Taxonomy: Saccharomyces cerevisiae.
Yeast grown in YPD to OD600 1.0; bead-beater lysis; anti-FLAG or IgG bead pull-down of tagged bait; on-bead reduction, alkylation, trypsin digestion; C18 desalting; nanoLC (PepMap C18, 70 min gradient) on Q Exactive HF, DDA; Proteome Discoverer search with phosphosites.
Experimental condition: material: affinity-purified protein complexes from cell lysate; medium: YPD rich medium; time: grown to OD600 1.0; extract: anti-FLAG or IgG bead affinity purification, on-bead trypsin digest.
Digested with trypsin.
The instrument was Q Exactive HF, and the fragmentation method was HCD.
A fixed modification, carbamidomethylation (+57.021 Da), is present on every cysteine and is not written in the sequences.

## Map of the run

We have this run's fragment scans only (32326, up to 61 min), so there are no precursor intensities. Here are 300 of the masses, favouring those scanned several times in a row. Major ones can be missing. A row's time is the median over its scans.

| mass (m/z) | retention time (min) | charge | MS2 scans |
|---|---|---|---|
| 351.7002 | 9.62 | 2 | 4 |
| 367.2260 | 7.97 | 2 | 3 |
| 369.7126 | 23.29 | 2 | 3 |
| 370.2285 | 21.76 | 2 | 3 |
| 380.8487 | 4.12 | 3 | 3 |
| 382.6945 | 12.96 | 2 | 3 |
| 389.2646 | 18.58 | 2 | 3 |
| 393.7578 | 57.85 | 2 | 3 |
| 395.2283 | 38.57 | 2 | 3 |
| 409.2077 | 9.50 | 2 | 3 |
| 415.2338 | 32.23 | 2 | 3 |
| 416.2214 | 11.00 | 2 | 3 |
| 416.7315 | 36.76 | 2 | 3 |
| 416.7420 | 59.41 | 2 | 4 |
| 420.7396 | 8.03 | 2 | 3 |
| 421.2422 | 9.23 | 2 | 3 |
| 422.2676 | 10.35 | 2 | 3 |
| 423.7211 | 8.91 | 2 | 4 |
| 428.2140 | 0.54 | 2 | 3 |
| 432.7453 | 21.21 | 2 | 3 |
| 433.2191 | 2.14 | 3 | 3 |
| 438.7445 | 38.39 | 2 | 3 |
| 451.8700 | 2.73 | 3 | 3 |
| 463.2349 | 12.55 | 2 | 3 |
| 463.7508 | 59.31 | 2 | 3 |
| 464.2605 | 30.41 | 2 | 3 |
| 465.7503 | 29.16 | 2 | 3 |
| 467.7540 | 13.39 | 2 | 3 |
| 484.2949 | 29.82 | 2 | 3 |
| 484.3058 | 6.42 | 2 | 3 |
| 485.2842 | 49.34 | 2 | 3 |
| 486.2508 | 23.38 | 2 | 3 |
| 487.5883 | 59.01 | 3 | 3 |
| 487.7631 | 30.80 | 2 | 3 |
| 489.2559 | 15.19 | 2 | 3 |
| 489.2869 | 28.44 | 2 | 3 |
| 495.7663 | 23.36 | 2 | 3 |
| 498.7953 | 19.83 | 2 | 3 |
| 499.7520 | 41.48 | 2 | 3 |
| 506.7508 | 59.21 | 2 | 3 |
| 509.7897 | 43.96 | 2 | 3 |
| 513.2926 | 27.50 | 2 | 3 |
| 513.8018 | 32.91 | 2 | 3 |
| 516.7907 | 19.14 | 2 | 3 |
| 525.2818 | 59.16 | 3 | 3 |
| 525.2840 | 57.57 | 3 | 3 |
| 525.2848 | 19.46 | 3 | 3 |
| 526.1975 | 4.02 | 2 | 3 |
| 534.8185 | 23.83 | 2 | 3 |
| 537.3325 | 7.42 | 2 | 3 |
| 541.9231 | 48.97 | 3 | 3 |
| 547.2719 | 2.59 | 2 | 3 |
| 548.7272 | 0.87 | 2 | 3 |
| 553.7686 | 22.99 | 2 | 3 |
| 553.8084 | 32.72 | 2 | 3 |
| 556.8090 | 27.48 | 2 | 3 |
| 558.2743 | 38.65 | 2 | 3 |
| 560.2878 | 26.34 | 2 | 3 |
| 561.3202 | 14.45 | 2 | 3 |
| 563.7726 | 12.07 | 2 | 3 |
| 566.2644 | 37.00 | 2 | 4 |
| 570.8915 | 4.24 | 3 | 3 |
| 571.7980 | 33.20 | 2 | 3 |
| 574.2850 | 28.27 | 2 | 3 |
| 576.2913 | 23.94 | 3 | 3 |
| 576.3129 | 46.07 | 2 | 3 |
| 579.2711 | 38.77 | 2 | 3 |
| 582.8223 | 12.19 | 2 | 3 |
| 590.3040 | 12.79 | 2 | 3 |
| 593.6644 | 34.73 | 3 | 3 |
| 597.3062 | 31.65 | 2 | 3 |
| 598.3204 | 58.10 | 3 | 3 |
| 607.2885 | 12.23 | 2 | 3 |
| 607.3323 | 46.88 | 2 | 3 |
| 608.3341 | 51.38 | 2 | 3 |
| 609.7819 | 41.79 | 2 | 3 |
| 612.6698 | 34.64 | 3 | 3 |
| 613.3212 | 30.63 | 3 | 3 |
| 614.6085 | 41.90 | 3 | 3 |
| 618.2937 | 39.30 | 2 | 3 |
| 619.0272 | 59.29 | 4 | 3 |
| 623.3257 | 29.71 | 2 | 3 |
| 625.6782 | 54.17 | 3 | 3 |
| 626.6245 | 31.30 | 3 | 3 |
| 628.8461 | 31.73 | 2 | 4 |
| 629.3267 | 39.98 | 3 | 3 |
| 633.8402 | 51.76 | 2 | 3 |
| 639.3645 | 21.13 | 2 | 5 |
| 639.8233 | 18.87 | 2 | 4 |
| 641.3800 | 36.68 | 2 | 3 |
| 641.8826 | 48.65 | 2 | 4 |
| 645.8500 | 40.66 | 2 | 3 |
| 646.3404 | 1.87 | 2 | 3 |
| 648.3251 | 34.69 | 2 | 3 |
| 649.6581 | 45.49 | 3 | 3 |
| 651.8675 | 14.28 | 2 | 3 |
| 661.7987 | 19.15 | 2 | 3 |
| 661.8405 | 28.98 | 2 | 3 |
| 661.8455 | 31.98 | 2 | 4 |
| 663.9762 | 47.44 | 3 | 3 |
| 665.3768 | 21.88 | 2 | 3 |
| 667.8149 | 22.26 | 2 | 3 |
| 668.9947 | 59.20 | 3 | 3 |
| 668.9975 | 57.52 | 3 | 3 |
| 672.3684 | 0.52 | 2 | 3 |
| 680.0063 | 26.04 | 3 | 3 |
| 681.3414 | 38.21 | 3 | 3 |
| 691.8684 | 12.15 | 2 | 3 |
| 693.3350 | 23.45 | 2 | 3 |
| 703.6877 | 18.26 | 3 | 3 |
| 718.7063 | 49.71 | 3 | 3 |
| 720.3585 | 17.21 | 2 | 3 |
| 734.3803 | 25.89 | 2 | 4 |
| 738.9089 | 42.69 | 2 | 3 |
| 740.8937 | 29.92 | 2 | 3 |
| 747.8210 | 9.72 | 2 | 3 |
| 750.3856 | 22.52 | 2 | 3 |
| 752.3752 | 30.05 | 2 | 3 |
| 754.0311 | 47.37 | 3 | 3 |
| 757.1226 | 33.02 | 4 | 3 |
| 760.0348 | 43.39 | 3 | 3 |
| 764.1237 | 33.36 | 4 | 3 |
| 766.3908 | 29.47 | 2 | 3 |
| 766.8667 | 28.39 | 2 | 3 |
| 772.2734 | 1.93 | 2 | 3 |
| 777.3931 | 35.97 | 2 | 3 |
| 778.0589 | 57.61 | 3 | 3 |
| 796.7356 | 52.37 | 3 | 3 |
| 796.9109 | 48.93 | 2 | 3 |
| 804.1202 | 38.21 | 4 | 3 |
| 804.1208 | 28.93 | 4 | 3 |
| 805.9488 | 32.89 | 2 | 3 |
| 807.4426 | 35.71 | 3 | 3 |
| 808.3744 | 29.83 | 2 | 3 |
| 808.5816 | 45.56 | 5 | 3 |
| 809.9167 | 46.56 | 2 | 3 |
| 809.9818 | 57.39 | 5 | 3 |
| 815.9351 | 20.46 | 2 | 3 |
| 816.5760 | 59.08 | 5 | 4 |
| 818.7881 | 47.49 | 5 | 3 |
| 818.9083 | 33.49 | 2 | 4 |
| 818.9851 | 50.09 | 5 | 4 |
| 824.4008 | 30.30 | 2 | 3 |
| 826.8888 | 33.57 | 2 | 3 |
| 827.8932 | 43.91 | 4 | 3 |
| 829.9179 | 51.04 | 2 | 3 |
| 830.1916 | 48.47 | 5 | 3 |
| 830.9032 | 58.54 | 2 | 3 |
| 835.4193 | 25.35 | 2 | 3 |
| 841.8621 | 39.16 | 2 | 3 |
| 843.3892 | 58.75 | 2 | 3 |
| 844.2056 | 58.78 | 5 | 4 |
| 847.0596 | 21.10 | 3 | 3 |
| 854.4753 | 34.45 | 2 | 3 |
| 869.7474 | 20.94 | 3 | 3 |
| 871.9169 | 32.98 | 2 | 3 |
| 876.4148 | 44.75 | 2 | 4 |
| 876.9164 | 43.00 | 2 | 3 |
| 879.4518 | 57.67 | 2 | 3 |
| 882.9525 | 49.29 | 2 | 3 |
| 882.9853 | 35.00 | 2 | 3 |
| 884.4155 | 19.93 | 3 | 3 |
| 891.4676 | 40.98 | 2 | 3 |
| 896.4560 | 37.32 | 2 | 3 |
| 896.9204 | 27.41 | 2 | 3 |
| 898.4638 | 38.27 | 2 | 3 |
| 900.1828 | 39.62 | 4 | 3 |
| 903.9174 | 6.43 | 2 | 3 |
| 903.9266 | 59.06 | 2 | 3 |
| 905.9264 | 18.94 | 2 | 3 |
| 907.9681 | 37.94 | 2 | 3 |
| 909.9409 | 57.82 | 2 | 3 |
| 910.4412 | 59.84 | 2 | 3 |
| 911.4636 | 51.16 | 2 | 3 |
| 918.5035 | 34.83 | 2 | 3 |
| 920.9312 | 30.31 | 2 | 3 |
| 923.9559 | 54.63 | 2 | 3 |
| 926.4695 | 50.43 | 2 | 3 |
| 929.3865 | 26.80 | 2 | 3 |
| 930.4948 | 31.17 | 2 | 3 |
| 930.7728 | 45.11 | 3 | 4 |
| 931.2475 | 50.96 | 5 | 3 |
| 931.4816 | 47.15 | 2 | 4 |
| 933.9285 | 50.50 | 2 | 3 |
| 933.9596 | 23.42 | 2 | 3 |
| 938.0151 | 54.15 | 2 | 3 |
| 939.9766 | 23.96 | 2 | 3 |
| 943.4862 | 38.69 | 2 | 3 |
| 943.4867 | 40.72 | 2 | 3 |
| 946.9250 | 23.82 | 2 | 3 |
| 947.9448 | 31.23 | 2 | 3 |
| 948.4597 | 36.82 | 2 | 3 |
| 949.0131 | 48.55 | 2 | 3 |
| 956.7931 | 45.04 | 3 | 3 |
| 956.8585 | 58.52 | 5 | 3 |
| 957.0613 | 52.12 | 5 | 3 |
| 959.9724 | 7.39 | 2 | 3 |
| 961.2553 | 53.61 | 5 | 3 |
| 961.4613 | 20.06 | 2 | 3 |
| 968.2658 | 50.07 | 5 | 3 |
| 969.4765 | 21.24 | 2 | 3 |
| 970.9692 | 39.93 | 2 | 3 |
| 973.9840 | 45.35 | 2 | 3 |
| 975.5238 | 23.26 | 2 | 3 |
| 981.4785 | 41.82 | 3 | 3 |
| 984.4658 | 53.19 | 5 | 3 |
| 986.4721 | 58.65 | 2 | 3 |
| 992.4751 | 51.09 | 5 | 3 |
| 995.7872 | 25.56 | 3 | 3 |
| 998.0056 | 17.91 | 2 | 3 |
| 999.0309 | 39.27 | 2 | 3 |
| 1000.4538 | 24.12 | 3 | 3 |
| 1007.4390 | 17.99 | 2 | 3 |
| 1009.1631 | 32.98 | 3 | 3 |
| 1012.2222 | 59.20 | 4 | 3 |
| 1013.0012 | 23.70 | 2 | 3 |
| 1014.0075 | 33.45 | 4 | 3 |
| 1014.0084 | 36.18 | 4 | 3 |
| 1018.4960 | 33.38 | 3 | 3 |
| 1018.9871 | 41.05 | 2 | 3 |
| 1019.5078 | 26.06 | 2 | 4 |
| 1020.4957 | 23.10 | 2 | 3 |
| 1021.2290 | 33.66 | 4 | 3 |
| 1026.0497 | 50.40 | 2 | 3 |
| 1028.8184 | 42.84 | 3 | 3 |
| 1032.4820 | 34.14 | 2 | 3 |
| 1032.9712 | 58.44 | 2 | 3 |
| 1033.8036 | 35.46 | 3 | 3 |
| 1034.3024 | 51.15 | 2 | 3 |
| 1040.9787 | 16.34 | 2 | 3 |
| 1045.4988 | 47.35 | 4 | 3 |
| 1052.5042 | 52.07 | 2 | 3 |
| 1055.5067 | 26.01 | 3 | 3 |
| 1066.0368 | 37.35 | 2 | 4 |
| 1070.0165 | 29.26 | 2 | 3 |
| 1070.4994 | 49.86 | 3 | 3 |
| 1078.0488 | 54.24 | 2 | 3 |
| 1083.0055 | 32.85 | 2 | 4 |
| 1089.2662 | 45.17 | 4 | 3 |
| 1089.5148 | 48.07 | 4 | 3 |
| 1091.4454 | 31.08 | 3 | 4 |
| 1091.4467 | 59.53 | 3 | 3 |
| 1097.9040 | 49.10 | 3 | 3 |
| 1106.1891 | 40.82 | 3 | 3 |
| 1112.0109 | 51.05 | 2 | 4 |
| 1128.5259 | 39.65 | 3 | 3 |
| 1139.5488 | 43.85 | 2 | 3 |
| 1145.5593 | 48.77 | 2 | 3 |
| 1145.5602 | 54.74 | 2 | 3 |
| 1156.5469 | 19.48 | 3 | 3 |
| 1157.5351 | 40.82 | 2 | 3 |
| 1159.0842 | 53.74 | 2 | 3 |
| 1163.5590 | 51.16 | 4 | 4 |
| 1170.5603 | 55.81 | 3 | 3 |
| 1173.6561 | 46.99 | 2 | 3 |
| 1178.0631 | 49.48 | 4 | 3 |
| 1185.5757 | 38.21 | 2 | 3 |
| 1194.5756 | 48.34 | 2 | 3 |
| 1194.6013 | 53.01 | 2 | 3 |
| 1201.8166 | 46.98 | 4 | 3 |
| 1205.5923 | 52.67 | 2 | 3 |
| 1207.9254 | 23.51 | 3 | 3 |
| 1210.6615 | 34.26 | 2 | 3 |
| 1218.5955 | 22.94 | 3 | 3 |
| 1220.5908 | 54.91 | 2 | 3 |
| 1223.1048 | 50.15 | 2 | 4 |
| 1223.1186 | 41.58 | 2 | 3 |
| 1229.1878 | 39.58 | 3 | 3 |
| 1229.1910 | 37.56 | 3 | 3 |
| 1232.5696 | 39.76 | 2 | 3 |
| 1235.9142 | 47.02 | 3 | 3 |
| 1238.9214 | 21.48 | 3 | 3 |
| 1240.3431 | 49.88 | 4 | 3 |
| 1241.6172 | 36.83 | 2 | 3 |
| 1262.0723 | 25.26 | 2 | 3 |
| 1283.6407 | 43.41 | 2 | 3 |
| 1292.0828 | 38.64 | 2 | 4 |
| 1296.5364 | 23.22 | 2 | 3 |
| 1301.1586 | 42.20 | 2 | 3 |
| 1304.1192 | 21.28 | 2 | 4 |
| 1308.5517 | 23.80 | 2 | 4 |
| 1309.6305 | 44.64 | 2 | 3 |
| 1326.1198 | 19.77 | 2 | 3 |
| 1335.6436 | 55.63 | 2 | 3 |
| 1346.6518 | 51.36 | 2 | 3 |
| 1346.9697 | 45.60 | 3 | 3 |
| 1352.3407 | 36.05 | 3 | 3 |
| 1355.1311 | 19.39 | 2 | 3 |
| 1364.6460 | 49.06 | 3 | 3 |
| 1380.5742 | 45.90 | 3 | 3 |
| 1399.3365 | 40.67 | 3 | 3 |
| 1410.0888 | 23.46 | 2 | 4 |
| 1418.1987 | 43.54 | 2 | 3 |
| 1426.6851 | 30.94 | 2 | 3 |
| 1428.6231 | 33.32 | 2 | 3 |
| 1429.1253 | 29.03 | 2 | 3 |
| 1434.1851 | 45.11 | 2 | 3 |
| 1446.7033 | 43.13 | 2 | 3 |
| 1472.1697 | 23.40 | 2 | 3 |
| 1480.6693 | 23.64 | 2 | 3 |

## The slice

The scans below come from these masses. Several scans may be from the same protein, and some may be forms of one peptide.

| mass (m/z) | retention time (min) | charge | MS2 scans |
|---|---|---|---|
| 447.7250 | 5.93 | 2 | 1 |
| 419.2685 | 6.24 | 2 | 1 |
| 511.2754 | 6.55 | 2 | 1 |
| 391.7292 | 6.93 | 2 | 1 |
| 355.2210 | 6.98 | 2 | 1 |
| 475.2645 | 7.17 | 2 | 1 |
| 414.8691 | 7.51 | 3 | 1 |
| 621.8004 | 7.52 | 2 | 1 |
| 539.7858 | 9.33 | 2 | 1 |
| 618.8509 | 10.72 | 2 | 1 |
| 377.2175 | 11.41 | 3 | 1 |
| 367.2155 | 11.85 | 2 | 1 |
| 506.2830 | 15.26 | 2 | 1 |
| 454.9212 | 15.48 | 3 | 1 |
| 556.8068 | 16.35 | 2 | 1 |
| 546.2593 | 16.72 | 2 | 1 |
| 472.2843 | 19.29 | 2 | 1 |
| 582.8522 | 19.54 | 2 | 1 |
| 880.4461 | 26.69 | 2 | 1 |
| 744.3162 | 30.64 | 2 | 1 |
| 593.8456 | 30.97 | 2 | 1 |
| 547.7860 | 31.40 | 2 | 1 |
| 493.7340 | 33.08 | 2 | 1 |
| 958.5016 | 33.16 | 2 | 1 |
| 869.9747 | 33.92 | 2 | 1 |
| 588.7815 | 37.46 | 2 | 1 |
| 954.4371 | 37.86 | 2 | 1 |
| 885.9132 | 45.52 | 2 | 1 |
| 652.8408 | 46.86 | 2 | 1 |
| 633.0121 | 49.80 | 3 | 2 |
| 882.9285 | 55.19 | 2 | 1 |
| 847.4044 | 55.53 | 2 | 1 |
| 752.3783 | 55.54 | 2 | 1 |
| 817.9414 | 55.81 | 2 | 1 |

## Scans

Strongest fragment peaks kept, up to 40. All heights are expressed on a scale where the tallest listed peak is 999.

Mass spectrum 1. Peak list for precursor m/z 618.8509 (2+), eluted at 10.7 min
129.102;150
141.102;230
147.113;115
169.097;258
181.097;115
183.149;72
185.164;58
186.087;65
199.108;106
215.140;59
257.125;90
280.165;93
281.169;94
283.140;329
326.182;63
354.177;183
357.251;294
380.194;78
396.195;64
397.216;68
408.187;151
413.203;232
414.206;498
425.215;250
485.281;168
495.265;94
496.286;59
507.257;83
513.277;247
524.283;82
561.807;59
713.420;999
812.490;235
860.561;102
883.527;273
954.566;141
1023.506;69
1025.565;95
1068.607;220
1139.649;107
Putative peptide: PANAAVPASTPLK (prob. 99%)
From: Pyruvate decarboxylase isozyme 1 (PDC1, P06169)
Explained peaks: 147.113 = y1; 357.251 = y3; 713.420 = y7; 812.490 = y8; 883.527 = y9; 954.566 = y10; 1068.607 = y11; 1139.649 = y12; 169.097 = b2; 283.140 = b3; 354.177 = b4; 425.215 = b5; 524.283 = b6; 129.102 = y1-H2O; 561.807 = y12-NH3++; 408.187 = b5-NH3; 507.257 = b6-NH3; 141.102 = a2; 326.182 = a4; 496.286 = a6; 181.097 = int. TP-H2O; 186.087 = int. AN; 199.108 = int. TP; 257.125 = int. ANA

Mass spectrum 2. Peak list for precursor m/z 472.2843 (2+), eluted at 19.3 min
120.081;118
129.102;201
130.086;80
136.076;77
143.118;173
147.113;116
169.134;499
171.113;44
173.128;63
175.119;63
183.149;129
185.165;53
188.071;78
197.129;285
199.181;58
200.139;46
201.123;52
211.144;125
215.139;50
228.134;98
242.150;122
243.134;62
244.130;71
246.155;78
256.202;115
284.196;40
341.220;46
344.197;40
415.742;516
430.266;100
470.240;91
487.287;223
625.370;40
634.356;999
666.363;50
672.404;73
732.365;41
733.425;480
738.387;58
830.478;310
Putative peptide: IPVFGPSVK (prob. 99%)
From: Bifunctional purine biosynthetic protein ADE5,7 (ADE57, P07244)
Explained peaks: 147.113 = y1; 430.266 = y4; 487.287 = y5; 634.356 = y6; 733.425 = y7; 830.478 = y8; 415.742 = y8++; 211.144 = b2; 129.102 = y1-H2O; 130.086 = y1-NH3; 183.149 = a2; 169.134 = int. PV-CO; 197.129 = int. PV; 344.197 = int. PVF; 120.081 = immonium F

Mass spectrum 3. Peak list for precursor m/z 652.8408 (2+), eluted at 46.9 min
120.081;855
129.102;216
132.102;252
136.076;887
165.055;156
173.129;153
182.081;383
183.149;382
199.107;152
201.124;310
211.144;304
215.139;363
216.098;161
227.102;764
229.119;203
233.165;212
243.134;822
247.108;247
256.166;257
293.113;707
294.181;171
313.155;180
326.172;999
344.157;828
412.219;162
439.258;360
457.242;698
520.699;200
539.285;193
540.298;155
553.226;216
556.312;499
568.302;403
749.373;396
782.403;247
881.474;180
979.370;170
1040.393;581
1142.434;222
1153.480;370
Putative peptide: TNQLVPEVLEY (prob. 99%)
From: Bifunctional purine biosynthetic protein ADE5,7 (ADE57, P07244)
Explained peaks: 182.081 = y1; 749.373 = y6; 216.098 = b2; 344.157 = b3; 457.242 = b4; 556.312 = b5; 782.403 = b7; 881.474 = b8; 293.113 = y2-H2O; 539.285 = b5-NH3; 326.172 = int. VPE; 439.258 = int. LVPE; 568.302 = int. PEVLE; 136.076 = immonium Y

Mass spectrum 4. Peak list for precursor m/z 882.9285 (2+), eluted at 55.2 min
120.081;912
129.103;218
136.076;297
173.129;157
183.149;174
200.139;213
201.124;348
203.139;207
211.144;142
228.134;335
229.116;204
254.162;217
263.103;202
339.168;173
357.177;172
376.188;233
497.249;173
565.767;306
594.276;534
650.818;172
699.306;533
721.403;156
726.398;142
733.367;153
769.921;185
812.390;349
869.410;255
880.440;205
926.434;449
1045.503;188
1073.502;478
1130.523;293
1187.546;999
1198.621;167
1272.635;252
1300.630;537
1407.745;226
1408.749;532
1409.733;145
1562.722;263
Putative peptide: RPGADSDIGGFGGLFDLA (prob. 99%)
From: Bifunctional purine biosynthetic protein ADE5,7 (ADE57, P07244)
Explained peaks: 203.139 = y2; 254.162 = b2; 497.249 = b5; 699.306 = b7; 812.390 = b8; 869.410 = b9; 926.434 = b10; 1073.502 = b11; 1130.523 = b12; 565.767 = b12++; 1187.546 = b13; 594.276 = b13++; 1300.630 = b14; 650.818 = b14++; 1562.722 = b16; 1045.503 = a11; 1272.635 = a14; 201.124 = int. DI-CO; 228.134 = int. IGG; 229.116 = int. DI; 263.103 = int. FD; 376.188 = int. LFD; 120.081 = immonium F

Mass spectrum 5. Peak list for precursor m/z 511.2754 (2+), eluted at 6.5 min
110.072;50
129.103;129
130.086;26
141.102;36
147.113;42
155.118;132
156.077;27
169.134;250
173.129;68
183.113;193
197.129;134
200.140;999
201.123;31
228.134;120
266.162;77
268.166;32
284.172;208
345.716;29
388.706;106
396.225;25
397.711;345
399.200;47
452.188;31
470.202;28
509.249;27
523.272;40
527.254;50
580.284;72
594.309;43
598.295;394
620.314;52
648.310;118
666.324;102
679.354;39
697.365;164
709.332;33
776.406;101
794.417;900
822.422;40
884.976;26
Putative peptide: NLPVAQDHK (prob. 99%)
From: Bifunctional purine biosynthetic protein ADE5,7 (ADE57, P07244)
Explained peaks: 147.113 = y1; 284.172 = y2; 399.200 = y3; 527.254 = y4; 598.295 = y5; 697.365 = y6; 794.417 = y7; 397.711 = y7++; 228.134 = b2; 129.103 = y1-H2O; 130.086 = y1-NH3; 266.162 = y2-H2O; 509.249 = y4-H2O; 580.284 = y5-H2O; 679.354 = y6-H2O; 776.406 = y7-H2O; 388.706 = y7-H2O++; 200.140 = a2; 169.134 = int. PV-CO; 197.129 = int. PV; 268.166 = int. PVA; 396.225 = int. PVAQ; 452.188 = int. AQDH; 648.310 = int. PVAQDH; 110.072 = immonium H

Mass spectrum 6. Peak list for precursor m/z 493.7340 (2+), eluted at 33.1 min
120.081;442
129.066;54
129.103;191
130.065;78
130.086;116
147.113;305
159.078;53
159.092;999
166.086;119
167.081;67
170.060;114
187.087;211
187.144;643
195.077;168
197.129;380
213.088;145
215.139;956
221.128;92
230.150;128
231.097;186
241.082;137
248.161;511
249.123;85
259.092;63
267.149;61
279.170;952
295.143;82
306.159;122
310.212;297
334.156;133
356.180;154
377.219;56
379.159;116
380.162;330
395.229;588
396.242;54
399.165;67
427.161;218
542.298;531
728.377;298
Putative peptide: EEWFFTK (prob. 99%)
From: Keratin, type I cytoskeletal 14 (KRT14, P02533, Homo sapiens) (or a close relative), a common contaminant
Explained peaks: 147.113 = y1; 248.161 = y2; 395.229 = y3; 542.298 = y4; 728.377 = y5; 259.092 = b2; 129.103 = y1-H2O; 130.086 = y1-NH3; 230.150 = y2-H2O; 377.219 = y3-H2O; 356.180 = y5-NH3++; 241.082 = b2-H2O; 427.161 = b3-H2O; 231.097 = a2; 221.128 = int. FT-CO; 249.123 = int. FT; 267.149 = int. FF-CO; 295.143 = int. FF; 306.159 = int. WF-CO; 334.156 = int. WF; 120.081 = immonium F; 159.092 = immonium W

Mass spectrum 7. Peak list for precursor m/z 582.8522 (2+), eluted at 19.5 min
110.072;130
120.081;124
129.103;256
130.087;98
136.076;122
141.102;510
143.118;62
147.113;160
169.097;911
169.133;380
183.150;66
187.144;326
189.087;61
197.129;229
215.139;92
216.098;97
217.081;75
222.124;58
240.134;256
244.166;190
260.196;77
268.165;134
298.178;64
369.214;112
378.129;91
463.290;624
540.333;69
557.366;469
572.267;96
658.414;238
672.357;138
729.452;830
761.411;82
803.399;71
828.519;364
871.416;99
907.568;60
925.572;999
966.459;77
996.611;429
Putative peptide: APAPVATPSLLK (prob. 99%)
From: Bifunctional purine biosynthetic protein ADE5,7 (ADE57, P07244)
Explained peaks: 147.113 = y1; 260.196 = y2; 557.366 = y5; 658.414 = y6; 729.452 = y7; 828.519 = y8; 925.572 = y9; 463.290 = y9++; 996.611 = y10; 169.097 = b2; 240.134 = b3; 129.103 = y1-H2O; 130.087 = y1-NH3; 907.568 = y9-H2O; 222.124 = b3-H2O; 141.102 = a2; 169.133 = int. PV-CO; 197.129 = int. PV; 268.165 = int. APV; 298.178 = int. PSL; 369.214 = int. PVAT

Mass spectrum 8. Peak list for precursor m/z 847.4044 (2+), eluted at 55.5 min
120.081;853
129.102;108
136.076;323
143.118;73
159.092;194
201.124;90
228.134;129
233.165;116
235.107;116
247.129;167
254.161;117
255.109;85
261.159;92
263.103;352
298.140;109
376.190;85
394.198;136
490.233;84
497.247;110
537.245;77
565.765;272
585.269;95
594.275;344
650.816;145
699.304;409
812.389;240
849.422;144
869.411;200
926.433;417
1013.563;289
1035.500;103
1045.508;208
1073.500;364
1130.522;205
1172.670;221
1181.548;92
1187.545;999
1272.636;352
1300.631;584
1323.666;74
Compared with scan 4, this peptide measures about 71.05 Da lighter. Shared peaks include that scan's b10, b11, b12, b12++, b13, b13++, b14 and b14++.
Putative peptide: RPGADSDIGGFGGLFDL (prob. 90%)
From: Bifunctional purine biosynthetic protein ADE5,7 (ADE57, P07244)
Explained peaks: 247.129 = y2; 394.198 = y3; 254.161 = b2; 497.247 = b5; 699.304 = b7; 812.389 = b8; 869.411 = b9; 926.433 = b10; 1073.500 = b11; 1130.522 = b12; 565.765 = b12++; 1187.545 = b13; 594.275 = b13++; 1300.631 = b14; 650.816 = b14++; 376.190 = y3-H2O; 585.269 = b13-H2O++; 1045.508 = a11; 1272.636 = a14; 228.134 = int. IGG; 233.165 = int. LF-CO; 235.107 = int. FD-CO; 261.159 = int. LF; 263.103 = int. FD; 120.081 = immonium F

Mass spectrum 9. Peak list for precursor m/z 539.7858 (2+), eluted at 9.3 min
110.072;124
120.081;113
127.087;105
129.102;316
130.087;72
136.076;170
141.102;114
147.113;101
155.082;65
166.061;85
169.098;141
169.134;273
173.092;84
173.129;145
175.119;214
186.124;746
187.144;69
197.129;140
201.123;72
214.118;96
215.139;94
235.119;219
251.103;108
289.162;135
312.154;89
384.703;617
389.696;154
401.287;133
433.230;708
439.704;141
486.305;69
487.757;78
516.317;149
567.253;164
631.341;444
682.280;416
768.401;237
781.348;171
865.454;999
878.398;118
Putative peptide: NVPHDDILR (prob. 99%)
From: Bifunctional purine biosynthetic protein ADE5,7 (ADE57, P07244)
Explained peaks: 175.119 = y1; 401.287 = y3; 516.317 = y4; 631.341 = y5; 768.401 = y6; 384.703 = y6++; 865.454 = y7; 433.230 = y7++; 214.118 = b2; 186.124 = a2; 169.134 = int. VP-CO; 197.129 = int. VP; 235.119 = int. PH; 110.072 = immonium H

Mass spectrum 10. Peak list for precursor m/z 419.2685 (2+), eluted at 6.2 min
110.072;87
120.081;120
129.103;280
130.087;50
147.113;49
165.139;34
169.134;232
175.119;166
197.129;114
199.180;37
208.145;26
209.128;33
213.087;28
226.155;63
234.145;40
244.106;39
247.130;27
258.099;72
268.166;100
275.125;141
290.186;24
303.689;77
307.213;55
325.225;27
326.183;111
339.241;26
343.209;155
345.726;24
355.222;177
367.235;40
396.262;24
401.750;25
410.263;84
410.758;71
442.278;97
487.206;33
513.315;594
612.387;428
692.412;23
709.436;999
Putative peptide: KPVAVPAR (prob. 99%)
From: Pyruvate decarboxylase isozyme 1 (PDC1, P06169) (or a close relative)
Explained peaks: 175.119 = y1; 343.209 = y3; 442.278 = y4; 513.315 = y5; 612.387 = y6; 709.436 = y7; 355.222 = y7++; 226.155 = b2; 325.225 = b3; 396.262 = b4; 326.183 = y3-NH3; 692.412 = y7-NH3; 208.145 = b2-H2O; 209.128 = b2-NH3; 307.213 = b3-H2O; 410.263 = precursor-H2O++; 410.758 = precursor-NH3++; 169.134 = int. PV-CO; 197.129 = int. PV; 268.166 = int. PVA; 367.235 = int. PVAV

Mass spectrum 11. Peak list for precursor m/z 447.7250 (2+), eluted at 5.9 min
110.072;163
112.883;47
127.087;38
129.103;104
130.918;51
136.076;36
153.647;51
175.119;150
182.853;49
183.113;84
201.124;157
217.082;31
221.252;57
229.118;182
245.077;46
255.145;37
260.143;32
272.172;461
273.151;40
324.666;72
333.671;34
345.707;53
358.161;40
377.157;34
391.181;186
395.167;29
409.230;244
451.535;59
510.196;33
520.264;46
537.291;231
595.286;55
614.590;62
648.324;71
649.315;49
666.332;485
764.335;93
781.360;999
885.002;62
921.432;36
Putative peptide: IDEQHPR (prob. 99%)
From: Pyruvate decarboxylase isozyme 1 (PDC1, P06169) (or a close relative)
Explained peaks: 175.119 = y1; 272.172 = y2; 409.230 = y3; 537.291 = y4; 666.332 = y5; 333.671 = y5++; 781.360 = y6; 391.181 = y6++; 229.118 = b2; 358.161 = b3; 255.145 = y2-NH3; 520.264 = y4-NH3; 648.324 = y5-H2O; 324.666 = y5-H2O++; 764.335 = y6-NH3; 201.124 = a2; 217.082 = int. DE-CO; 245.077 = int. DE; 377.157 = int. EQH-H2O; 395.167 = int. EQH; 510.196 = int. DEQH; 110.072 = immonium H

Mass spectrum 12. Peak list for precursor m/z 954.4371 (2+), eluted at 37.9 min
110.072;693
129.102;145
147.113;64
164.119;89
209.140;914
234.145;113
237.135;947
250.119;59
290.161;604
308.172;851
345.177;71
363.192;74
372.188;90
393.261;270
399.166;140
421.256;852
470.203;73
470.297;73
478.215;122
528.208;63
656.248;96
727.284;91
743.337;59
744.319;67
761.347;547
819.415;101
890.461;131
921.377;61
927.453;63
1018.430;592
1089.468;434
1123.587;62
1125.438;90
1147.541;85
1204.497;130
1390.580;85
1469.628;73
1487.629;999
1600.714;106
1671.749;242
Putative peptide: HVALPWDAPCPWDESK (prob. 99%)
From: Bifunctional purine biosynthetic protein ADE5,7 (ADE57, P07244)
Explained peaks: 147.113 = y1; 234.145 = y2; 363.192 = y3; 478.215 = y4; 761.347 = y6; 921.377 = y7; 1018.430 = y8; 1089.468 = y9; 1204.497 = y10; 1390.580 = y11; 1487.629 = y12; 744.319 = y12++; 1600.714 = y13; 1671.749 = y14; 237.135 = b2; 308.172 = b3; 421.256 = b4; 819.415 = b7; 890.461 = b8; 1147.541 = b10; 129.102 = y1-H2O; 345.177 = y3-H2O; 743.337 = y6-H2O; 1469.628 = y12-H2O; 290.161 = b3-H2O; 209.140 = a2; 393.261 = a4; 399.166 = int. PWD; 470.203 = int. PWDA; 528.208 = int. PWDE; 656.248 = int. PCPWD; 727.284 = int. PWDAPC; 110.072 = immonium H

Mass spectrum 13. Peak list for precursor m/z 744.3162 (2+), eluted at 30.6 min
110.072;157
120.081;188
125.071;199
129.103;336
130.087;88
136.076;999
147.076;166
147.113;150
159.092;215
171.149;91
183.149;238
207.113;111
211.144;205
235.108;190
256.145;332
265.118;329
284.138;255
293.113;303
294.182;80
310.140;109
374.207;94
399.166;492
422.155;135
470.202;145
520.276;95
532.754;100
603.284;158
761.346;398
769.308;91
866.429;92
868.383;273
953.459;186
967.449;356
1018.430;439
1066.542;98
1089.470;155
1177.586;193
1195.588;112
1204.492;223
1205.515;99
Against scan 12, this peptide measures about 420.24 Da lighter. The peaks in common include that scan's y1, y6, y8, y9 and y10. Moved by the same mass: scan 12's b7 to 399.166 (b3 here).
Putative peptide: PWDAPCPWDESK (prob. 90%)
From: Bifunctional purine biosynthetic protein ADE5,7 (ADE57, P07244)
Explained peaks: 147.113 = y1; 761.346 = y6; 1018.430 = y8; 1089.470 = y9; 1204.492 = y10; 284.138 = b2; 399.166 = b3; 470.202 = b4; 129.103 = y1-H2O; 130.087 = y1-NH3; 256.145 = a2; 159.092 = immonium W

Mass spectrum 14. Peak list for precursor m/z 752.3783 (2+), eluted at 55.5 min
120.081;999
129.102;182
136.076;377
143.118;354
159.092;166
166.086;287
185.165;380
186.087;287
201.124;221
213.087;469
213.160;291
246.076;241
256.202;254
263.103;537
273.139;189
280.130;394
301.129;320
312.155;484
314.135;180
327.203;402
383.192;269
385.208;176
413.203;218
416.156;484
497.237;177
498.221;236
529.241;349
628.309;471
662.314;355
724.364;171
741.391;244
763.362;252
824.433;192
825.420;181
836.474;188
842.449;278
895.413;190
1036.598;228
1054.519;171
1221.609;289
Putative peptide: VINWDITPDVANF (prob. 99%)
From: Bifunctional purine biosynthetic protein ADE5,7 (ADE57, P07244)
Explained peaks: 166.086 = y1; 280.130 = y2; 662.314 = y6; 763.362 = y7; 213.160 = b2; 327.203 = b3; 628.309 = b5; 741.391 = b6; 842.449 = b7; 1054.519 = b9; 263.103 = y2-NH3; 724.364 = b6-NH3; 824.433 = b7-H2O; 825.420 = b7-NH3; 185.165 = a2; 186.087 = int. AN; 213.087 = int. PD; 301.129 = int. NW; 312.155 = int. PDV; 314.135 = int. TPD; 383.192 = int. PDVA; 413.203 = int. TPDV; 416.156 = int. NWD; 497.237 = int. PDVAN; 529.241 = int. INWD; 120.081 = immonium F; 159.092 = immonium W

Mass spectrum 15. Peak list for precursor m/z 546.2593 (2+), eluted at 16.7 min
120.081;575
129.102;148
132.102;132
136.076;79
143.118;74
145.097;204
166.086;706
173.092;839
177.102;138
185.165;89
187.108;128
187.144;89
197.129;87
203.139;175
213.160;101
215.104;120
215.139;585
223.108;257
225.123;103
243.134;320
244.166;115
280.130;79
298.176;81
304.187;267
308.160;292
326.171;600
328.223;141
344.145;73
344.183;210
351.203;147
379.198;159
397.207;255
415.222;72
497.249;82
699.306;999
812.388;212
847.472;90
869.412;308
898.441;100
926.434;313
Relative to scan 8, the neutral mass is about 602.29 Da lighter. The peaks in common include that scan's b5, b7, b8, b9 and b10.
Putative peptide: RPGADSDIGGF (prob. 99%)
From: Bifunctional purine biosynthetic protein ADE5,7 (ADE57, P07244)
Explained peaks: 166.086 = y1; 223.108 = y2; 280.130 = y3; 497.249 = b5; 699.306 = b7; 812.388 = b8; 869.412 = b9; 926.434 = b10; 898.441 = a10; 120.081 = immonium F

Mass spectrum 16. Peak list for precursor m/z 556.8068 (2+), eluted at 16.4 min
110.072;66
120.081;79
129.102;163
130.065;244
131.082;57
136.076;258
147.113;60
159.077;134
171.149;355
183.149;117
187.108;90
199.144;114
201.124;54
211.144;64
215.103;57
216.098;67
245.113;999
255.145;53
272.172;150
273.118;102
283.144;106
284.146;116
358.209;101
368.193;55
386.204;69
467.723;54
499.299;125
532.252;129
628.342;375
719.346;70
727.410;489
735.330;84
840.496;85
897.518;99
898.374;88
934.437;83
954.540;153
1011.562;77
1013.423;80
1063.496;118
Putative peptide: TGGGLVENIPR (prob. 99%)
From: Bifunctional purine biosynthetic protein ADE5,7 (ADE57, P07244)
Explained peaks: 272.172 = y2; 499.299 = y4; 628.342 = y5; 727.410 = y6; 840.496 = y7; 897.518 = y8; 954.540 = y9; 1011.562 = y10; 159.077 = b2; 216.098 = b3; 273.118 = b4; 386.204 = b5; 255.145 = y2-NH3; 368.193 = b5-H2O; 131.082 = a2; 358.209 = a5

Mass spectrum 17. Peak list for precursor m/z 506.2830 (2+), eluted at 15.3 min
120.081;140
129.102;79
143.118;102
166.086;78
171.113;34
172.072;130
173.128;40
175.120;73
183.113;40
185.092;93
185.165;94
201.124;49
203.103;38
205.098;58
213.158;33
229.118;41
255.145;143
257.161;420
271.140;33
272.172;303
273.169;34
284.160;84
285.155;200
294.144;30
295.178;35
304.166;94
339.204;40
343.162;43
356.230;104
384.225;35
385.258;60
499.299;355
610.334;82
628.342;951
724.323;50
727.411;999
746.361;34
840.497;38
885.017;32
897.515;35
Relative to scan 16, this peptide measures about 101.05 Da lighter. Shared peaks include scan 16's y2, y4, y5, y6, y7 and y8. Shifted by that mass: scan 16's b4 to 172.072 (b3 here), b5 to 285.155 (b4 here).
Putative peptide: GGGLVENIPR (prob. 99%)
From: Bifunctional purine biosynthetic protein ADE5,7 (ADE57, P07244)
Explained peaks: 175.120 = y1; 272.172 = y2; 385.258 = y3; 499.299 = y4; 628.342 = y5; 727.411 = y6; 840.497 = y7; 897.515 = y8; 172.072 = b3; 285.155 = b4; 384.225 = b5; 255.145 = y2-NH3; 610.334 = y5-H2O; 257.161 = a4; 356.230 = a5; 143.118 = int. GL-CO; 171.113 = int. GL; 185.165 = int. LV-CO; 201.124 = int. VE-CO; 213.158 = int. LV; 229.118 = int. VE; 343.162 = int. VEN

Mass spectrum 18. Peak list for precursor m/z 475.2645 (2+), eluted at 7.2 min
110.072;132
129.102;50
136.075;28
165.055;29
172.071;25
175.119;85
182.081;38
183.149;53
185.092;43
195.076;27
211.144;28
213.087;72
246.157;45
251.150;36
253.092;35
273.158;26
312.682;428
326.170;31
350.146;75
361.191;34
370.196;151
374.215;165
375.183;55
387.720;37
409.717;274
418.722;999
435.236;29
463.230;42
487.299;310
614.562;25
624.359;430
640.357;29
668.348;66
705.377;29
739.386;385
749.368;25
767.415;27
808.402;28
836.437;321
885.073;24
Putative peptide: IPDHLQAR (prob. 99%)
From: Bifunctional purine biosynthetic protein ADE5,7 (ADE57, P07244)
Explained peaks: 175.119 = y1; 246.157 = y2; 374.215 = y3; 487.299 = y4; 624.359 = y5; 312.682 = y5++; 739.386 = y6; 370.196 = y6++; 836.437 = y7; 418.722 = y7++; 211.144 = b2; 326.170 = b3; 463.230 = b4; 361.191 = y6-H2O++; 409.717 = y7-H2O++; 183.149 = a2; 435.236 = a4; 185.092 = int. PD-CO; 213.087 = int. PD; 251.150 = int. HL; 253.092 = int. DH; 350.146 = int. PDH; 110.072 = immonium H

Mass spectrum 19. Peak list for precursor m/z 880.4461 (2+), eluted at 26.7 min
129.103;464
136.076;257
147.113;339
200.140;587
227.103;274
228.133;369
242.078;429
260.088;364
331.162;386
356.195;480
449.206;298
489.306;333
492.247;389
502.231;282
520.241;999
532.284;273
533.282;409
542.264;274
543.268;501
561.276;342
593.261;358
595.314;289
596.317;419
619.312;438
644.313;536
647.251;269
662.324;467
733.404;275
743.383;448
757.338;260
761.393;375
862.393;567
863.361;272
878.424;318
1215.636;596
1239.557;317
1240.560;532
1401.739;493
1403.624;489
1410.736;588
Putative peptide: DSGVSVDNGNNLVQTIK (prob. 90%)
From: Bifunctional purine biosynthetic protein ADE5,7 (ADE57, P07244)
Explained peaks: 147.113 = y1; 489.306 = y4; 1215.636 = y11; 1401.739 = y13; 260.088 = b3; 129.103 = y1-H2O; 242.078 = b3-H2O

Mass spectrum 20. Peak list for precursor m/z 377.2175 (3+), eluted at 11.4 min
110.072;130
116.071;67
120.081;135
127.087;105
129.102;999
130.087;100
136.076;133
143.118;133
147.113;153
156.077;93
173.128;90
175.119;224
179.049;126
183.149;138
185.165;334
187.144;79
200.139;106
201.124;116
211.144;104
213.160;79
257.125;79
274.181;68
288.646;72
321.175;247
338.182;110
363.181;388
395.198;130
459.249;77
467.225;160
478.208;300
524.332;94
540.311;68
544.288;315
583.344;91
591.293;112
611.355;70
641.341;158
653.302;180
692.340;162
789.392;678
Putative peptide: IVKPTIDGMR (prob. 99%)
From: Bifunctional purine biosynthetic protein ADE5,7 (ADE57, P07244)
Explained peaks: 175.119 = y1; 363.181 = y3; 478.208 = y4; 591.293 = y5; 692.340 = y6; 789.392 = y7; 395.198 = y7++; 459.249 = y8++; 213.160 = b2; 211.144 = b4-NH3++; 185.165 = a2

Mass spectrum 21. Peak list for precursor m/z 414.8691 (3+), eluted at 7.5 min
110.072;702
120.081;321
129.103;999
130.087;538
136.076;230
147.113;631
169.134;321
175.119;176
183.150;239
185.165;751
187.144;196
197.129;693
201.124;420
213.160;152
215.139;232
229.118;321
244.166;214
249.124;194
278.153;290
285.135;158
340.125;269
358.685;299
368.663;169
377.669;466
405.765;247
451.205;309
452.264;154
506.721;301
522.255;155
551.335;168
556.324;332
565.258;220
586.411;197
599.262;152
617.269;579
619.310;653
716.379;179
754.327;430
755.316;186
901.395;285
Putative peptide: IVEFHSDHMK (prob. 99%)
From: Pyruvate decarboxylase isozyme 1 (PDC1, P06169)
Explained peaks: 147.113 = y1; 278.153 = y2; 617.269 = y5; 754.327 = y6; 377.669 = y6++; 901.395 = y7; 451.205 = y7++; 565.258 = y9++; 213.160 = b2; 129.103 = y1-H2O; 130.087 = y1-NH3; 599.262 = y5-H2O; 368.663 = y6-H2O++; 506.721 = y8-H2O++; 185.165 = a2; 201.124 = int. VE-CO; 229.118 = int. VE; 285.135 = int. FH; 340.125 = int. HSD; 110.072 = immonium H; 120.081 = immonium F

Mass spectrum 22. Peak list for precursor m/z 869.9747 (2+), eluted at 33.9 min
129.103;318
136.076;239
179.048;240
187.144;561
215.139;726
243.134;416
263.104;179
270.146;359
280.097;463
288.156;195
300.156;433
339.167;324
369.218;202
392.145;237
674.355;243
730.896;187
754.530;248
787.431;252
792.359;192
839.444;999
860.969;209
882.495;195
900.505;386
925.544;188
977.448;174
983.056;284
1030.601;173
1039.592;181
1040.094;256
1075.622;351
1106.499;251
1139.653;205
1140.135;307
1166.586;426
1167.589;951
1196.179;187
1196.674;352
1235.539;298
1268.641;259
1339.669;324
Putative peptide: ITLDTDKLPPHTQIF (prob. 65%) / another sequence or form (prob. 35%)
From: Bifunctional purine biosynthetic protein ADE5,7 (ADE57, P07244), if the peptide is right
Explained peaks: 839.444 = y7; 215.139 = b2; 787.431 = b7; 900.505 = b8; 730.896 = b13++; 882.495 = b8-H2O; 187.144 = a2; 860.969 = precursor-H2O++

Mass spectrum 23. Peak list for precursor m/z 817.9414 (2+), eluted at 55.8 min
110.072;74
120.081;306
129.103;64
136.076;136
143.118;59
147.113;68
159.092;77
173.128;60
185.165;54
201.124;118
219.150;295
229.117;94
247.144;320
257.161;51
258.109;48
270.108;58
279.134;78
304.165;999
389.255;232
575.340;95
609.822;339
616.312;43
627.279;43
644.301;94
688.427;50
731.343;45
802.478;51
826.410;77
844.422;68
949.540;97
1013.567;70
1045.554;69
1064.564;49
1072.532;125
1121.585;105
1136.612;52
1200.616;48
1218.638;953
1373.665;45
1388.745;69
Putative peptide: VFGLPGDFNLSLLDK (prob. 99%)
From: Pyruvate decarboxylase isozyme 1 (PDC1, P06169) (or a close relative)
Explained peaks: 147.113 = y1; 575.340 = y5; 688.427 = y6; 949.540 = y8; 1064.564 = y9; 1121.585 = y10; 1218.638 = y11; 609.822 = y11++; 1388.745 = y13; 247.144 = b2; 304.165 = b3; 129.103 = y1-H2O; 219.150 = a2; 173.128 = int. LS-CO; 201.124 = int. LS; 229.117 = int. LD; 270.108 = int. PGD; 644.301 = int. PGDFNL; 120.081 = immonium F

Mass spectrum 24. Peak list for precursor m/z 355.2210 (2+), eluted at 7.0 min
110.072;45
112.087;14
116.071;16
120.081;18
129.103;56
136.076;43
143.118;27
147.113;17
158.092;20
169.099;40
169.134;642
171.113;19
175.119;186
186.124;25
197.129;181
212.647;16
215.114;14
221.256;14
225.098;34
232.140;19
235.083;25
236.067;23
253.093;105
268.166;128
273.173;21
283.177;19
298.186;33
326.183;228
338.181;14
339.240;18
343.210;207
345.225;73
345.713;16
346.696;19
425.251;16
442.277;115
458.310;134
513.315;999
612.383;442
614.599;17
Against scan 10, this peptide measures about 128.10 Da lighter. Recurring here: scan 10's y1, y3, y4, y5 and y6. Moved by the same mass: scan 10's b3 to 197.129 (b2 here), b4 to 268.166 (b3 here).
Putative peptide: PVAVPAR (prob. 99%)
From: Pyruvate decarboxylase isozyme 1 (PDC1, P06169) (or a close relative)
Explained peaks: 175.119 = y1; 343.210 = y3; 442.277 = y4; 513.315 = y5; 612.383 = y6; 197.129 = b2; 268.166 = b3; 158.092 = y1-NH3; 326.183 = y3-NH3; 425.251 = y4-NH3; 169.134 = a2; 143.118 = int. VA-CO; 169.099 = int. PA; 171.113 = int. VA; 112.087 = immonium R-NH3

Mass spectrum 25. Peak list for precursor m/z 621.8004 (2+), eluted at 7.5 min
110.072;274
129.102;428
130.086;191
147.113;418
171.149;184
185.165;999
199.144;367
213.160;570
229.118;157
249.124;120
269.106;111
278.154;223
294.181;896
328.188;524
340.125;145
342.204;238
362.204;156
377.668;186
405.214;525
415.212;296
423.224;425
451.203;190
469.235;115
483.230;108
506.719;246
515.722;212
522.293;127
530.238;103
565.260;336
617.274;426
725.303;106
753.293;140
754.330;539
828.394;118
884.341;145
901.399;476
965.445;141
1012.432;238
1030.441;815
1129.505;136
Same neutral mass as scan 21, at another charge and at about the same time. Recurring here: that scan's y1, y2, y5, y6, y6++, y7, y7++ and y9++.
Putative peptide: IVEFHSDHMK (prob. 99%)
From: Pyruvate decarboxylase isozyme 1 (PDC1, P06169)
Explained peaks: 147.113 = y1; 278.154 = y2; 415.212 = y3; 530.238 = y4; 617.274 = y5; 754.330 = y6; 377.668 = y6++; 901.399 = y7; 451.203 = y7++; 1030.441 = y8; 515.722 = y8++; 1129.505 = y9; 565.260 = y9++; 213.160 = b2; 342.204 = b3; 828.394 = b7; 965.445 = b8; 483.230 = b8++; 129.102 = y1-H2O; 130.086 = y1-NH3; 1012.432 = y8-H2O; 506.719 = y8-H2O++; 185.165 = a2; 229.118 = int. VE; 269.106 = int. HM; 340.125 = int. HSD; 110.072 = immonium H

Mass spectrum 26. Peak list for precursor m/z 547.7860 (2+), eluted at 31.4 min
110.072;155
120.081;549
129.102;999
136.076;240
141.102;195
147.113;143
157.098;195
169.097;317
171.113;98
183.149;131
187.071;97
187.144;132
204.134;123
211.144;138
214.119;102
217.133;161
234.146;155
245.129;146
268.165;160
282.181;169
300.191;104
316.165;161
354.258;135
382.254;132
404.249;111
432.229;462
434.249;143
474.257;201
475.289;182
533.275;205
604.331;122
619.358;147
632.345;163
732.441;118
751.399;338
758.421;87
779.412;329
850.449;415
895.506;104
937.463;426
Putative peptide: FPAFVTPMGK (prob. 90%)
From: Pyruvate decarboxylase isozyme 1 (PDC1, P06169)
Explained peaks: 147.113 = y1; 204.134 = y2; 432.229 = y4; 533.275 = y5; 632.345 = y6; 779.412 = y7; 850.449 = y8; 474.257 = y9++; 245.129 = b2; 316.165 = b3; 129.102 = y1-H2O; 217.133 = a2; 120.081 = immonium F

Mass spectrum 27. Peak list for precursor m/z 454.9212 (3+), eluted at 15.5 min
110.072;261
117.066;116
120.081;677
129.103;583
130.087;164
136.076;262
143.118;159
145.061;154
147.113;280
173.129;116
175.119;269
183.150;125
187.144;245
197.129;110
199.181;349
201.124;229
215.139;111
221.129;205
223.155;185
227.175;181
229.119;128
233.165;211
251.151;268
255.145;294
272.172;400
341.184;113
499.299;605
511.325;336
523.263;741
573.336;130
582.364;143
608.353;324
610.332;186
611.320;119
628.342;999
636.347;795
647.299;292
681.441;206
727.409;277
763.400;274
Against scan 16, the neutral mass is about 250.14 Da heavier. Shared peaks include that scan's y2, y4, y5 and y6. Moved by the same mass: scan 16's b4 to 523.263 (b6 here), b5 to 636.347 (b7 here).
Putative peptide: HITGGGLVENIPR (prob. 99%)
From: Bifunctional purine biosynthetic protein ADE5,7 (ADE57, P07244)
Explained peaks: 175.119 = y1; 272.172 = y2; 499.299 = y4; 628.342 = y5; 727.409 = y6; 251.151 = b2; 523.263 = b6; 636.347 = b7; 255.145 = y2-NH3; 610.332 = y5-H2O; 611.320 = y5-NH3; 223.155 = a2; 608.353 = a7; 187.144 = int. IT-CO; 197.129 = int. IT-H2O; 201.124 = int. VE-CO; 215.139 = int. IT; 229.119 = int. VE; 110.072 = immonium H

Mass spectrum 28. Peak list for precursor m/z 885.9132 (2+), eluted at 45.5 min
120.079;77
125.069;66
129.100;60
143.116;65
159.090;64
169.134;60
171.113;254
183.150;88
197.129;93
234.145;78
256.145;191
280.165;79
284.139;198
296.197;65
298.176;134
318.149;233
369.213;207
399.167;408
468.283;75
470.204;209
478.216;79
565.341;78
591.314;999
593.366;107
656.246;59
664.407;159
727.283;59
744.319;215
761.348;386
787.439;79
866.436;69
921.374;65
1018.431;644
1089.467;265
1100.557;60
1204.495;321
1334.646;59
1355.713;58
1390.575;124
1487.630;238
Relative to scan 12, the neutral mass is about 137.05 Da lighter. The peaks in common include that scan's y6, y7, y8, y9, y10, y11, y12 and y12++.
Putative peptide: VALPWDAPCPWDESK (prob. 99%)
From: Bifunctional purine biosynthetic protein ADE5,7 (ADE57, P07244)
Explained peaks: 234.145 = y2; 478.216 = y4; 761.348 = y6; 921.374 = y7; 1018.431 = y8; 1089.467 = y9; 1204.495 = y10; 1390.575 = y11; 1487.630 = y12; 744.319 = y12++; 171.113 = b2; 143.116 = a2; 256.145 = int. PW-CO; 284.139 = int. PW; 399.167 = int. PWD; 470.204 = int. PWDA; 656.246 = int. PCPWD; 727.283 = int. PWDAPC; 159.090 = immonium W

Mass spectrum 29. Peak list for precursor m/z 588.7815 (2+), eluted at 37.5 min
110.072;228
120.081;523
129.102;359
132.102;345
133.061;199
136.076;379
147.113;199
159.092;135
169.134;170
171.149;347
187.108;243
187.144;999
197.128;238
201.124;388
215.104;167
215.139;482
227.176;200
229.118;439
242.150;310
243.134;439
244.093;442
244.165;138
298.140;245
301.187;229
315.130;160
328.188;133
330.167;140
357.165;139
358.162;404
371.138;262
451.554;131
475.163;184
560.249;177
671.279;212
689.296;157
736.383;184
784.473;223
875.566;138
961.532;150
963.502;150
Putative peptide: AGGECITLDQL (prob. 90%)
From: Large ribosomal subunit protein eL18B (RPL18B, P0CX50)
Explained peaks: 132.102 = y1; 315.130 = b4; 475.163 = b5; 689.296 = b7; 242.150 = y2-H2O; 243.134 = y2-NH3; 358.162 = y3-NH3; 671.279 = b7-H2O

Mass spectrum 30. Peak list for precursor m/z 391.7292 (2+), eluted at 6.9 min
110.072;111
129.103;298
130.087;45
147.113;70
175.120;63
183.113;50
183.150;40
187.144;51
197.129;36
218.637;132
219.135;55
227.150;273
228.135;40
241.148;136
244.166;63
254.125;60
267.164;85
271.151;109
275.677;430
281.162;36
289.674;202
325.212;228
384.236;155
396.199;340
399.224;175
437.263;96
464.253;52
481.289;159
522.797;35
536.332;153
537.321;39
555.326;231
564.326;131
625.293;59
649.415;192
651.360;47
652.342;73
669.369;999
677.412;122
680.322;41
Putative peptide: INRPPVS (prob. 99%)
From: Large ribosomal subunit protein eL18B (RPL18B, P0CX50)
Explained peaks: 399.224 = y4; 555.326 = y5; 669.369 = y6; 228.135 = b2; 384.236 = b3; 481.289 = b4; 241.148 = b4++; 289.674 = b5++; 677.412 = b6; 537.321 = y5-H2O; 651.360 = y6-H2O; 652.342 = y6-NH3; 281.162 = b5-NH3++; 649.415 = a6; 197.129 = int. PV; 271.151 = int. NR

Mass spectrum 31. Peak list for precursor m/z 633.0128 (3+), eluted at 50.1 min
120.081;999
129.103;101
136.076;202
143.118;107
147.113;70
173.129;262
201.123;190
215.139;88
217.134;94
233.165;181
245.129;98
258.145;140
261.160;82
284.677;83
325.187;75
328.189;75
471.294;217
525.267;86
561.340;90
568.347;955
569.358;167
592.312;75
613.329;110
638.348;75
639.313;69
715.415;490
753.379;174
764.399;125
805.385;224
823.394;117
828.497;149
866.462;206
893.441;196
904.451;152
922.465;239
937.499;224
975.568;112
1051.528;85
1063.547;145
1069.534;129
Putative peptide: APNLEGGPSVFIFPPNIK (prob. 99%)
Explained peaks: 147.113 = y1; 471.294 = y4; 568.347 = y5; 284.677 = y5++; 715.415 = y6; 828.497 = y7; 975.568 = y8; 525.267 = b5; 639.313 = b7; 823.394 = b9; 922.465 = b10; 1069.534 = b11; 129.103 = y1-H2O; 805.385 = b9-H2O; 904.451 = b10-H2O; 1051.528 = b11-H2O; 217.134 = int. FP-CO; 233.165 = int. FI-CO; 245.129 = int. FP; 261.160 = int. FI; 325.187 = int. PNL; 120.081 = immonium F

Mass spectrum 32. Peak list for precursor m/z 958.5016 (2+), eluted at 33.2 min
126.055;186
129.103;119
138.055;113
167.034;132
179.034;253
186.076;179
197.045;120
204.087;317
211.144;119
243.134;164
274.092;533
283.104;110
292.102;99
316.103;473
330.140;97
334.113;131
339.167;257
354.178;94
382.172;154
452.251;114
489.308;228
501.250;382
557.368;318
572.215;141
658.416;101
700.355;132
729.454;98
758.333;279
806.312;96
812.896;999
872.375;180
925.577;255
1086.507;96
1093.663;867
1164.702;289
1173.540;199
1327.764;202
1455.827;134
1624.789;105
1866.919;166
Against scan 7, this peptide measures about 751.30 Da heavier. Recurring here: that scan's y5, y6, y7 and y9.
Putative peptide: NTGGMGAYAPAPVATPSLLK (prob. 90%)
From: Bifunctional purine biosynthetic protein ADE5,7 (ADE57, P07244)
Explained peaks: 557.368 = y5; 658.416 = y6; 729.454 = y7; 925.577 = y9; 1093.663 = y11; 1164.702 = y12; 1327.764 = y13; 1455.827 = y15; 330.140 = b4; 129.103 = y1-H2O; 572.215 = b7-NH3; 806.312 = b9-NH3

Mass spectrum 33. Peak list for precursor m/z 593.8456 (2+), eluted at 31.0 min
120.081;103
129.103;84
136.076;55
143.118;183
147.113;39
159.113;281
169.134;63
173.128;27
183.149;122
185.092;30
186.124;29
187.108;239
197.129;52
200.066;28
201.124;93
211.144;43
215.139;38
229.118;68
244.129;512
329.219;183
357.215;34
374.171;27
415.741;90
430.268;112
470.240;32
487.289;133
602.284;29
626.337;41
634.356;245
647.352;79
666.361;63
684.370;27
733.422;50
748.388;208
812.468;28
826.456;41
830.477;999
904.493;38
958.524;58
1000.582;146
Compared with scan 2, this peptide measures about 243.12 Da heavier. The peaks in common include that scan's y1, y4, y5, y6, y7, y8 and y8++.
Putative peptide: SVGIPVFGPSVK (prob. 99%)
From: Bifunctional purine biosynthetic protein ADE5,7 (ADE57, P07244)
Explained peaks: 147.113 = y1; 430.268 = y4; 487.289 = y5; 634.356 = y6; 733.422 = y7; 830.477 = y8; 415.741 = y8++; 1000.582 = y10; 187.108 = b2; 244.129 = b3; 357.215 = b4; 129.103 = y1-H2O; 812.468 = y8-H2O; 159.113 = a2; 329.219 = a4; 169.134 = int. PV-CO; 183.149 = int. IP-CO; 185.092 = int. PS; 197.129 = int. PV; 211.144 = int. IP; 120.081 = immonium F

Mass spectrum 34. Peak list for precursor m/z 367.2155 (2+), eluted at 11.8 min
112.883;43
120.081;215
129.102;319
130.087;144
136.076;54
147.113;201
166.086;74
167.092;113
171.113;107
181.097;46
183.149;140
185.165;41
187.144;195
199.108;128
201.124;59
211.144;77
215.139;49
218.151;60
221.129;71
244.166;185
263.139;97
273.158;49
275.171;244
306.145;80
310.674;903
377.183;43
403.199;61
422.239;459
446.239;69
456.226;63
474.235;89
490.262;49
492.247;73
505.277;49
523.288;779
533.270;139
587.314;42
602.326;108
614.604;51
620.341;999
Putative peptide: LPTFGAK (prob. 99%)
From: Pyruvate decarboxylase isozyme 1 (PDC1, P06169)
Explained peaks: 147.113 = y1; 218.151 = y2; 275.171 = y3; 422.239 = y4; 523.288 = y5; 620.341 = y6; 310.674 = y6++; 211.144 = b2; 587.314 = b6; 129.102 = y1-H2O; 130.087 = y1-NH3; 201.124 = y2-NH3; 505.277 = y5-H2O; 602.326 = y6-H2O; 183.149 = a2; 171.113 = int. PT-CO; 181.097 = int. PT-H2O; 199.108 = int. PT; 306.145 = int. TFG; 377.183 = int. TFGA; 403.199 = int. PTFG; 474.235 = int. PTFGA; 120.081 = immonium F

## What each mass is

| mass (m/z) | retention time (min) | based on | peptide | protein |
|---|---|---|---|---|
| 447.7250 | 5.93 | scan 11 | IDEQHPR | PDC1 (or a close relative) |
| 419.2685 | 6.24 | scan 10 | KPVAVPAR | PDC1 (or a close relative) |
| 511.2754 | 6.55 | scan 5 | NLPVAQDHK | ADE57 |
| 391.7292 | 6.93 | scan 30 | INRPPVS | RPL18B |
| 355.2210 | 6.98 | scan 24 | PVAVPAR | PDC1 (or a close relative) |
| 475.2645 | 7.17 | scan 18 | IPDHLQAR | ADE57 |
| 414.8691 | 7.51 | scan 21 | IVEFHSDHMK | PDC1 |
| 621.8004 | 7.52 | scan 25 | IVEFHSDHMK | PDC1 |
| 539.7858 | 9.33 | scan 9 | NVPHDDILR | ADE57 |
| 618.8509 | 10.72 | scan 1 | PANAAVPASTPLK | PDC1 |
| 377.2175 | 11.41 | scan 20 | IVKPTIDGMR | ADE57 |
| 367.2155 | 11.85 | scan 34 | LPTFGAK | PDC1 |
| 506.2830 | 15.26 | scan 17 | GGGLVENIPR | ADE57 |
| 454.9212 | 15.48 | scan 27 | HITGGGLVENIPR | ADE57 |
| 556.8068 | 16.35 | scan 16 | TGGGLVENIPR | ADE57 |
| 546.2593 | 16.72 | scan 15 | RPGADSDIGGF | ADE57 |
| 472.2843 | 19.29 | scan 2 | IPVFGPSVK | ADE57 |
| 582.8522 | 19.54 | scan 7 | APAPVATPSLLK | ADE57 |
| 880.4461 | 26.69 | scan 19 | DSGVSVDNGNNLVQTIK | ADE57 |
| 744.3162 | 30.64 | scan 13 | PWDAPCPWDESK | ADE57 |
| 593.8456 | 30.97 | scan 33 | SVGIPVFGPSVK | ADE57 |
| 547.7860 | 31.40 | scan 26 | FPAFVTPMGK | PDC1 |
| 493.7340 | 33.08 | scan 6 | EEWFFTK | KRT14 of Homo sapiens (or a close relative), a contaminant |
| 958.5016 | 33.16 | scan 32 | NTGGMGAYAPAPVATPSLLK | ADE57 |
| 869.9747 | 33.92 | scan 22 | ITLDTDKLPPHTQIF (uncertain) | ADE57, if the peptide is right |
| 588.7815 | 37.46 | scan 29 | AGGECITLDQL | RPL18B |
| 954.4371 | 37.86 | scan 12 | HVALPWDAPCPWDESK | ADE57 |
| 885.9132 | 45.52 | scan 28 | VALPWDAPCPWDESK | ADE57 |
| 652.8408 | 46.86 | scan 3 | TNQLVPEVLEY | ADE57 |
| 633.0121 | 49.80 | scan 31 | APNLEGGPSVFIFPPNIK | - |
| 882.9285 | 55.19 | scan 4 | RPGADSDIGGFGGLFDLA | ADE57 |
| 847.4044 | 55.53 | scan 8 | RPGADSDIGGFGGLFDL | ADE57 |
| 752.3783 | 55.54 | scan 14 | VINWDITPDVANF | ADE57 |
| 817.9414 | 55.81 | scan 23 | VFGLPGDFNLSLLDK | PDC1 (or a close relative) |

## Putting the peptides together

- Scans 1, 10, 11, 21, 23, 24, 25, 26 and 34: 8 peptides of Pyruvate decarboxylase isozyme 1 (PDC1, P06169). These scans cover residues 22-36, 240-249, 252-258, 306-315, 345-352, 354-366 and 499-505 of its 563 residues. 4 of the peptides could also come from a close relative.
- Scans 2, 3, 4, 5, 7, 8, 9, 12, 13, 14, 15, 16, 17, 18, 19, 20, 27, 28, 32 and 33: 20 peptides of Bifunctional purine biosynthetic protein ADE5,7 (ADE57, P07244). These scans cover residues 46-58, 91-102, 215-223, 233-252, 258-267, 289-299, 454-470, 478-495, 651-666, 697-709, 711-718 and 738-746 of its 802 residues. Scan 22 may belong here too.
- Scans 29 and 30: 2 peptides of Large ribosomal subunit protein eL18B (RPL18B, P0CX50). These scans cover residues 57-63 and 117-127 of its 186 residues.